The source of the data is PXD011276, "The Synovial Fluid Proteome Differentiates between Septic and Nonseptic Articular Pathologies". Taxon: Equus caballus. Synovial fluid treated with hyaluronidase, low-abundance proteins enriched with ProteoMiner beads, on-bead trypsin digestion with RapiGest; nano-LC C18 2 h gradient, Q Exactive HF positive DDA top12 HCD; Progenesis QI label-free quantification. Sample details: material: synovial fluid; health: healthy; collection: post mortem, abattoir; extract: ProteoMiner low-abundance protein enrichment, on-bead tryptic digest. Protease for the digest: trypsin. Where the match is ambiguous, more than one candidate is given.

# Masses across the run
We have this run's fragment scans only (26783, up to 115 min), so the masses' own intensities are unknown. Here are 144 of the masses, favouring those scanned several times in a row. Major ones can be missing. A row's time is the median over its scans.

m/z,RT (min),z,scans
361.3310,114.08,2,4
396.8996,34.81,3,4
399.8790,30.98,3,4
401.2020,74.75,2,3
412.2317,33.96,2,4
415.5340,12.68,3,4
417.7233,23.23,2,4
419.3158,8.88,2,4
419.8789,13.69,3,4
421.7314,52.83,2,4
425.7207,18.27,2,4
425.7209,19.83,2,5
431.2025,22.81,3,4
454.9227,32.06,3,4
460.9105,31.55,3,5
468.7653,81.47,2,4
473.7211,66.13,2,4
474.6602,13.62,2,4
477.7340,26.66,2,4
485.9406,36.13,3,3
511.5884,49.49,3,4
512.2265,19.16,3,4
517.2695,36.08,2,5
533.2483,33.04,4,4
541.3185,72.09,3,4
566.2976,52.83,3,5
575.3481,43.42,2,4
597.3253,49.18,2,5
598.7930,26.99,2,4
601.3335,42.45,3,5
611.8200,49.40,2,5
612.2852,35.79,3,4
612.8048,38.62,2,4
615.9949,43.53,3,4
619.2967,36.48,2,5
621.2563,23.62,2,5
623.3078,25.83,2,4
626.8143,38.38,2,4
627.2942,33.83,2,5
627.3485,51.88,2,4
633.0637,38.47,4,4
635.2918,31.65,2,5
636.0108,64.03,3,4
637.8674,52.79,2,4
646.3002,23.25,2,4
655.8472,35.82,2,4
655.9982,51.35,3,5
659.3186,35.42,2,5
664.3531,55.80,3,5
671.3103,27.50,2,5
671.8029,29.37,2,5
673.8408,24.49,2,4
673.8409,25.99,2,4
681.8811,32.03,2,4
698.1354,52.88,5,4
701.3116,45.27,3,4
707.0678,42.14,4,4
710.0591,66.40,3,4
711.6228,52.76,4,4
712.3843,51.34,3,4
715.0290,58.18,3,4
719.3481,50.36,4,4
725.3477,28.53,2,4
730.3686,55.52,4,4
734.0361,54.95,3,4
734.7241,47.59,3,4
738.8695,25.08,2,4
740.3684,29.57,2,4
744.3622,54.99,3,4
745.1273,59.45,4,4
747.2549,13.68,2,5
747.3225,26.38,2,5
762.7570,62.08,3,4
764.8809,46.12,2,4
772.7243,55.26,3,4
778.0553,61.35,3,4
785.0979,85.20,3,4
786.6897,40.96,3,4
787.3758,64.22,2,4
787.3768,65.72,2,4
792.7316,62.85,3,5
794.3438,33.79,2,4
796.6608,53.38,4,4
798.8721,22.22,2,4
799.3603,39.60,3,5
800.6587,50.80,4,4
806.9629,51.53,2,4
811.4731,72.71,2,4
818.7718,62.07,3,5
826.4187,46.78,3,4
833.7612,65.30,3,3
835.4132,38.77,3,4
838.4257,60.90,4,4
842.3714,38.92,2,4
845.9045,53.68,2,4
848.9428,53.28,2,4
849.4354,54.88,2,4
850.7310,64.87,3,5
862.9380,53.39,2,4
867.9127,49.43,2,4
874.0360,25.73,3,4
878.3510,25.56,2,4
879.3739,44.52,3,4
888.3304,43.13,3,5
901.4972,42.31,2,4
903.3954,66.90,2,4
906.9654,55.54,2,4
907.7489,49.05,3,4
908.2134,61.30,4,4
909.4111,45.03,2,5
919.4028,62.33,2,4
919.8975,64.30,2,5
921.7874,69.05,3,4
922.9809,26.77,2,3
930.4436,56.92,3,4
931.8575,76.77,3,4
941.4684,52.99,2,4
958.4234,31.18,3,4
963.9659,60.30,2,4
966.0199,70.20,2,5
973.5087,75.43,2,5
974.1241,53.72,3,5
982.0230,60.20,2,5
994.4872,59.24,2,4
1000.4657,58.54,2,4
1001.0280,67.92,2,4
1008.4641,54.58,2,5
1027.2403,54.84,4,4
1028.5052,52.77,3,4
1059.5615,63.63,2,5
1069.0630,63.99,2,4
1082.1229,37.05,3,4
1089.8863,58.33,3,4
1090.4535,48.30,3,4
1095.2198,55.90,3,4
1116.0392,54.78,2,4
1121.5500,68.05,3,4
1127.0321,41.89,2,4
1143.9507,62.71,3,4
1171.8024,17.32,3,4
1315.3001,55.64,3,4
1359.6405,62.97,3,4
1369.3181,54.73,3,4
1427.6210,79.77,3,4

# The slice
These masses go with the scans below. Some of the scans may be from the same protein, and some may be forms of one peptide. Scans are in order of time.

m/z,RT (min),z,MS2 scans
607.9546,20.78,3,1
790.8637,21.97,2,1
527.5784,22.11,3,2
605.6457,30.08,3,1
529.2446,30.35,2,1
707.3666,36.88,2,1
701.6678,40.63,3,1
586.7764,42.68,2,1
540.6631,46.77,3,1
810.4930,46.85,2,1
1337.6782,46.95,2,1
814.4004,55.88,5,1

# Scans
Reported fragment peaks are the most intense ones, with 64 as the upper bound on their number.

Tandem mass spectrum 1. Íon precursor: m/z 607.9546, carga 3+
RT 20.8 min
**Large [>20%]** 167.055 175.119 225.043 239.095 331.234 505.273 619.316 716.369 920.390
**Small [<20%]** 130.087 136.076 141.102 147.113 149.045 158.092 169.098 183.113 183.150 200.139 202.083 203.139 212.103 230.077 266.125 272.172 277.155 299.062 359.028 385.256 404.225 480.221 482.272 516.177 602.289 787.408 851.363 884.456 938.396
Candidate sequences: {"(+57.02)-DGLHQQDSPAPNTGTAR": "moderate"}
From: Complement C5 (C5, A0A9L0RMF3), if the peptide is right
Peak assignments:
y_1	175.12
y_4	404.23
y_5	505.27
y_6	619.32
y_7	716.37
y_8	787.41
y_9	884.46
b_2	230.08
b_4	480.22
b_7	851.36
b_8	938.40
y_1-NH3	158.09
b_8-H2O	920.39
a_2	202.08
internal-PA-CO	141.10
internal-PA	169.10
internal-PN	212.10
internal-HQ	266.13

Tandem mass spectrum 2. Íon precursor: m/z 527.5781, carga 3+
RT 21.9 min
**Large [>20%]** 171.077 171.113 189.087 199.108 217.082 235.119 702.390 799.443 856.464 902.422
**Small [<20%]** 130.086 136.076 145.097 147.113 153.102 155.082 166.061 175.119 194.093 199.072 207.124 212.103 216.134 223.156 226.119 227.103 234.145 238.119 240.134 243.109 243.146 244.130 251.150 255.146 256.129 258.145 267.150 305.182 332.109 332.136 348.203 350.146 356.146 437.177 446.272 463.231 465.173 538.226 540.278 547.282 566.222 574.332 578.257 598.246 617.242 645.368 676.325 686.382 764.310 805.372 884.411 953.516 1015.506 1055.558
Candidate sequences: {"TDDPHLPEENQASK": "very high"}
From: Complement C5 (C5, A0A9L0RMF3)
Peak assignments:
y_1	147.11
y_2	234.15
y_3	305.18
y_5	547.28
y_6	676.33
y_7	805.37
y_8	902.42
y_9	1015.51
b_2	217.08
b_3	332.11
b_5	566.22
y_1-NH3	130.09
y_2-H2O	216.13
y_8-H2O	884.41
b_2-H2O	199.07
a_2	189.09
a_5	538.23
internal-PHL	348.20
internal-DPH	350.15
internal-PEE	356.15
internal-DPHL	463.23
internal-DDPH	465.17
internal-PEENQ	598.25

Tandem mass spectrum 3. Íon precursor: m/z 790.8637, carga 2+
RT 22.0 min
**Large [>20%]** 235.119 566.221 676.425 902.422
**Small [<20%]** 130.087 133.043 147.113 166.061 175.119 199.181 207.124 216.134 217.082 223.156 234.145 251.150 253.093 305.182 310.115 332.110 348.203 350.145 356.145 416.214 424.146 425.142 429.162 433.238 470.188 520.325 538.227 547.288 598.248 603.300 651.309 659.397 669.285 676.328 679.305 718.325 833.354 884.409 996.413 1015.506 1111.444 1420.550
The same neutral mass as scan 2, at another charge and at about the same time. Recurring here: that scan's b_5, y_1, y_2, y_3, y_5, y_6, y_8 and y_9.
Candidate sequences: {"TDDPHLPEENQASK": "very high"}
From: Complement C5 (C5, A0A9L0RMF3)
Peak assignments:
y_1	147.11
y_2	234.15
y_3	305.18
y_4	433.24
y_5	547.29
y_6	676.33
y_8	902.42
y_9	1015.51
b_2	217.08
b_3	332.11
b_4	429.16
b_5	566.22
b_6	679.31
y_1-NH3	130.09
y_2-H2O	216.13
y_4-NH3	416.21
y_8-H2O	884.41
a_5	538.23
a_6	651.31
internal-PHL	348.20
internal-DPH	350.15
internal-PEE	356.15
internal-PEEN	470.19
internal-PEENQ	598.25
internal-PEENQA	669.29

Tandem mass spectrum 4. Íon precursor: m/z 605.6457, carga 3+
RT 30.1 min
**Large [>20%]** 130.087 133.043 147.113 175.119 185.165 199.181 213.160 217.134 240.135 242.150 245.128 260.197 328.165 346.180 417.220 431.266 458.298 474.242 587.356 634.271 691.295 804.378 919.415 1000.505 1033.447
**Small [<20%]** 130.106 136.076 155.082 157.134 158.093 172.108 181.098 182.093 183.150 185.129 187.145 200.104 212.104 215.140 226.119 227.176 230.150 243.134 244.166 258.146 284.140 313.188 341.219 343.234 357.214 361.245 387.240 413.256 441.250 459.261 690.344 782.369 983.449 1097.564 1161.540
Candidate sequences: {"VLQALEKNDLGC(+57.02)GAGGGR": "very high"}
From: Complement C5 (C5, A0A9L0RMF3)
Peak assignments:
y_1	175.12
y_4	346.18
y_5	417.22
y_6	474.24
y_7	634.27
y_8	691.30
y_9	804.38
y_10	919.42
y_11	1033.45
y_12	1161.54
b_2	213.16
b_3	341.22
y_1-NH3	158.09
a_2	185.17
internal-AL-CO	157.13
internal-QA-CO	172.11
internal-AL	185.13
internal-QA	200.10
internal-LE-CO	215.14
internal-EK-CO	230.15
internal-EK-H2O	240.14
internal-LQ	242.15
internal-LE	243.13
internal-EK	258.15
internal-LQA	313.19
C(cam) immonium	133.04

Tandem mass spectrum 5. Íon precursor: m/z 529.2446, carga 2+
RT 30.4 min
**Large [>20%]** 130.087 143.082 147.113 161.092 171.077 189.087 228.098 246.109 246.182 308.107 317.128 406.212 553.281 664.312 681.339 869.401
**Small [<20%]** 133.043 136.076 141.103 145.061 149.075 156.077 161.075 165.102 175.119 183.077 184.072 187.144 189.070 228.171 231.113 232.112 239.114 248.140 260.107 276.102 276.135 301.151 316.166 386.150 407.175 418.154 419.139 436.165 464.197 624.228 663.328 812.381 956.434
Candidate sequences: {"TSGMQFC(+57.02)VK": "very high"}
From: Complement C5 (C5, A0A9L0RMF3)
Peak assignments:
y_1	147.11
y_2	246.18
y_3	406.21
y_4	553.28
y_5	681.34
y_6	812.38
y_7	869.40
y_8	956.43
b_2	189.09
b_3	246.11
y_1-NH3	130.09
y_2-H2O	228.17
y_5-NH3	664.31
b_2-H2O	171.08
b_3-H2O	228.10
a_2	161.09
internal-SG	145.06
internal-GM-CO	161.08
internal-GM	189.07
internal-MQ-CO	232.11
internal-QF-CO	248.14
internal-MQ	260.11
internal-SGM	276.10
internal-QF	276.14
internal-FC(+57.02)	308.11
internal-GMQ	317.13
internal-MQF	407.18
internal-QFC(+57.02)	436.17
internal-GMQF	464.20
C(cam) immonium	133.04

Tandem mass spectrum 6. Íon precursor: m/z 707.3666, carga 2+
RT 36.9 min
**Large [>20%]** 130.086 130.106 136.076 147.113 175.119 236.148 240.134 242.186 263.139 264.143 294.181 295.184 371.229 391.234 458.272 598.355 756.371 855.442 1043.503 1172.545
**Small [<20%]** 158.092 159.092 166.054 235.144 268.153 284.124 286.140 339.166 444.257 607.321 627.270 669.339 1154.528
Candidate sequences: {"LKEGMVSIMSYR": "very high"}
From: Complement C5 (C5, A0A9L0RMF3)
Peak assignments:
y_1	175.12
y_5	669.34
y_6	756.37
y_7	855.44
y_9	1043.50
y_10	1172.55
b_2	242.19
b_3	371.23
y_1-NH3	158.09
y_10-H2O	1154.53
Y immonium	136.08

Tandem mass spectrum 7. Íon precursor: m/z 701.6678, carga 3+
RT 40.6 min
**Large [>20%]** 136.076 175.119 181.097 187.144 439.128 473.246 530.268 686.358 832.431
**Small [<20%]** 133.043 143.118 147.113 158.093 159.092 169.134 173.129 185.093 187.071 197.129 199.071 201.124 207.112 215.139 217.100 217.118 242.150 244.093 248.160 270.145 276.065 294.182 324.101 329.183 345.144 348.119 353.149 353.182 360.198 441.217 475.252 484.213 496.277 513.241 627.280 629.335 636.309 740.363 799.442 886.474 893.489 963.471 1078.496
Candidate sequences: {"M(+15.99)PPVEGIC(+57.02)TSESLGVGPGGSR": "low", "MP(+15.99)PVEGIC(+57.02)TSESLGVGPGGSR": "very low", "MPP(+15.99)VEGIC(+57.02)TSESLGVGPGGSR": "very low"}
Localization is not certain.
From: Complement C5 (C5, A0A9L0RMF3)
Peak assignments, taking the likeliest candidate:
y_1	175.12
y_5	473.25
y_6	530.27
y_7	629.34
y_8	686.36
y_9	799.44
y_10	886.47
b_4	441.22
b_6	627.28
b_7	740.36
y_1-NH3	158.09
y_6-NH3	513.24
b_2-CH4SO	181.10
a_2	217.10
internal-PPV	294.18
internal-PVEGI	496.28
C(cam) immonium	133.04

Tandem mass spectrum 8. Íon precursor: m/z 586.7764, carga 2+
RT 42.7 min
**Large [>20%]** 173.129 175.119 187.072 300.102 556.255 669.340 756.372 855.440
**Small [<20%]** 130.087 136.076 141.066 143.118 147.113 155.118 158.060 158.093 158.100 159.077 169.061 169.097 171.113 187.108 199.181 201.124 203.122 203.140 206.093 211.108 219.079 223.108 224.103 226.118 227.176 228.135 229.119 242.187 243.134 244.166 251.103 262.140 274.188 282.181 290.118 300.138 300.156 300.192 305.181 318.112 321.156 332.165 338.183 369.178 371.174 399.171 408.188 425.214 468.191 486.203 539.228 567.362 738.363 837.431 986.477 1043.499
Relative to scan 6, this peptide measures about 241.18 Da lighter. The peaks in common include scan 6's y_1, y_5, y_6, y_7 and y_9.
Candidate sequences: {"EGMVSIMSYR": "very high"}
From: Complement C5 (C5, A0A9L0RMF3)
Peak assignments:
y_1	175.12
y_2	338.18
y_3	425.21
y_4	556.26
y_5	669.34
y_6	756.37
y_7	855.44
y_8	986.48
y_9	1043.50
b_2	187.07
b_3	318.11
y_1-NH3	158.09
y_2-NH3	321.16
y_3-NH3	408.19
y_4-NH3	539.23
y_6-H2O	738.36
y_7-H2O	837.43
b_2-H2O	169.06
b_3-H2O	300.10
b_4-H2O	399.17
b_5-H2O	486.20
a_2	159.08
a_3	290.12
internal-VS-H2O	169.10
internal-SI-CO	173.13
internal-VS	187.11
internal-SI	201.12
internal-MS	219.08
internal-SY-CO	223.11
internal-SY	251.10
internal-VSI-H2O	282.18
internal-VSI	300.19
internal-SIM	332.17
Y immonium	136.08

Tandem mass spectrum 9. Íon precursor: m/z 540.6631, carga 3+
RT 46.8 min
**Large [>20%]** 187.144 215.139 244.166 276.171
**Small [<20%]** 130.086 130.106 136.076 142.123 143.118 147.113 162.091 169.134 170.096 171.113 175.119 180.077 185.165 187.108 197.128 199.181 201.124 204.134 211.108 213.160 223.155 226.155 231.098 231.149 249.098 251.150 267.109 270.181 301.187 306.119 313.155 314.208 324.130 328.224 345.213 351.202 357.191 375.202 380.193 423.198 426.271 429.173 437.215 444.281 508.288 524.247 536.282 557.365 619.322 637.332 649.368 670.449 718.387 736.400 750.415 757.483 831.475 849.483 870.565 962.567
Candidate sequences: {"TLLVGEHLSIIVTPK": "very high"}
From: Complement C5 (C5, A0A9L0RMF3)
Peak assignments:
y_1	147.11
y_2	244.17
y_3	345.21
y_4	444.28
y_5	557.37
y_6	670.45
y_7	757.48
y_8	870.57
b_2	215.14
b_3	328.22
b_7	750.42
y_1-NH3	130.09
y_2-H2O	226.16
y_4-H2O	426.27
y_5-H2O^2+	270.18
b_2-H2O	197.13
a_2	187.14
internal-LV-CO	185.17
internal-LS	201.12
internal-LV	213.16
internal-HL-CO	223.16
internal-EH-H2O	249.10
internal-HL	251.15
internal-EH	267.11
internal-GEH-H2O	306.12
internal-LSI	314.21
internal-GEH	324.13
internal-EHL	380.19
internal-VGEH	423.20
internal-GEHL	437.22

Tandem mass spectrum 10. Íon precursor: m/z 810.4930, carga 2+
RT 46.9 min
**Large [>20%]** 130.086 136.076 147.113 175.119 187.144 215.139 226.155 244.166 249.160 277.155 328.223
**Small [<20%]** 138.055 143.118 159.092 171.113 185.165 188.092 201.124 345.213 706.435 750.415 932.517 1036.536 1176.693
Same neutral mass as scan 9, at another charge and at about the same time. The peaks in common include that scan's b_2, b_3, b_7, y_1, y_2 and y_3.
Candidate sequences: {"TLLVGEHLSIIVTPK": "very high"}
From: Complement C5 (C5, A0A9L0RMF3)
Peak assignments:
y_1	147.11
y_2	244.17
y_3	345.21
b_2	215.14
b_3	328.22
b_7	750.42
b_11	1176.69
y_1-NH3	130.09
y_2-H2O	226.16
b_9-H2O	932.52
a_2	187.14
internal-LS	201.12

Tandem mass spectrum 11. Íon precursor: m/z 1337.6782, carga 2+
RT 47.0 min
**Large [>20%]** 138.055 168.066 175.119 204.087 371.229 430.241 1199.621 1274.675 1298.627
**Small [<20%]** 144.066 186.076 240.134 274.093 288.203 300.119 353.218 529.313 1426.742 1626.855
Candidate sequences: {"EKLPDSSYQSINIPVTQNMVPSAR": "high"}
From: Complement C5 (C5, A0A9L0RMF3)
Peak assignments:
y_1	175.12
y_4	430.24
y_5	529.31
y_11	1199.62
y_13	1426.74
y_15	1626.86
b_3	371.23
b_2-H2O	240.13
b_3-H2O	353.22
internal-PDS	300.12

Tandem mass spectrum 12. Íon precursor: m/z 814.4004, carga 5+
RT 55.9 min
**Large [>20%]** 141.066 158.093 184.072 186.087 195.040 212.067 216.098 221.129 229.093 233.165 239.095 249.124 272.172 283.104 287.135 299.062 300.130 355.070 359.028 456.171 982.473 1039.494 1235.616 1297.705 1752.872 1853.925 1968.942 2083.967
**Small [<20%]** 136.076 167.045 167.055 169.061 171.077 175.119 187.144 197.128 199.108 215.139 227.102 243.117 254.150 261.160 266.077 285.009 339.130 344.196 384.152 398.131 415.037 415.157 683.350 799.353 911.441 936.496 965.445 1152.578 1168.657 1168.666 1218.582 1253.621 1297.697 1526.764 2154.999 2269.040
Candidate sequences: {"NNADVFHLAGLTFLTNANADDTPENDEPC(+57.02)KEILRPR": "very high"}
From: Complement C5 (C5, A0A9L0RMF3)
Peak assignments:
y_1	175.12
y_2	272.17
y_9	1168.67
y_10	1297.71
y_12	1526.76
y_14	1752.87
y_15	1853.93
y_16	1968.94
y_17	2083.97
y_18	2155.00
y_19	2269.04
b_2	229.09
b_3	300.13
b_4	415.16
b_8	911.44
b_9	982.47
b_10	1039.49
b_11	1152.58
b_12	1253.62
y_1-NH3	158.09
b_2-NH3	212.07
b_3-NH3	283.10
b_4-NH3	398.13
b_9-NH3	965.45
b_12-H2O	1235.62
internal-NA	186.09
internal-LT-CO	187.14
internal-LT-H2O	197.13
internal-TP	199.11
internal-LT	215.14
internal-TN	216.10
internal-TF-CO	221.13
internal-PE	227.10
internal-FL-CO	233.17
internal-TF	249.12
internal-FL	261.16
internal-TNA	287.14
internal-PEND	456.17

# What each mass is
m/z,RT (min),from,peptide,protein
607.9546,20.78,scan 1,(+57.02)-DGLHQQDSPAPNTGTAR (uncertain),"Complement C5 (A0A9L0RMF3), if the peptide is right"
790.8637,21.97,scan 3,TDDPHLPEENQASK,Complement C5 (A0A9L0RMF3)
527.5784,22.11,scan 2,TDDPHLPEENQASK,Complement C5 (A0A9L0RMF3)
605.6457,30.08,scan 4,VLQALEKNDLGC(+57.02)GAGGGR,Complement C5 (A0A9L0RMF3)
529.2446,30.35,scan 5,TSGMQFC(+57.02)VK,Complement C5 (A0A9L0RMF3)
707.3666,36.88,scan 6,LKEGMVSIMSYR,Complement C5 (A0A9L0RMF3)
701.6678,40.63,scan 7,M(+15.99)PPVEGIC(+57.02)TSESLGVGPGGSR (site uncertain),Complement C5 (A0A9L0RMF3)
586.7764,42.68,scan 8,EGMVSIMSYR,Complement C5 (A0A9L0RMF3)
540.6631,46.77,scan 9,TLLVGEHLSIIVTPK,Complement C5 (A0A9L0RMF3)
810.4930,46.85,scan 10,TLLVGEHLSIIVTPK,Complement C5 (A0A9L0RMF3)
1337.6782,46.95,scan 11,EKLPDSSYQSINIPVTQNMVPSAR,Complement C5 (A0A9L0RMF3)
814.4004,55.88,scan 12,NNADVFHLAGLTFLTNANADDTPENDEPC(+57.02)KEILRPR,Complement C5 (A0A9L0RMF3)

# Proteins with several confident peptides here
- Scans 2, 3, 4, 5, 6, 7, 8, 9, 10, 11 and 12: 9 peptides of Complement C5 (C5, A0A9L0RMF3). These scans cover residues 437-450, 475-489, 516-539, 623-676, 850-879 and 1049-1060 of its 1679 residues. Scan 1 may belong here too.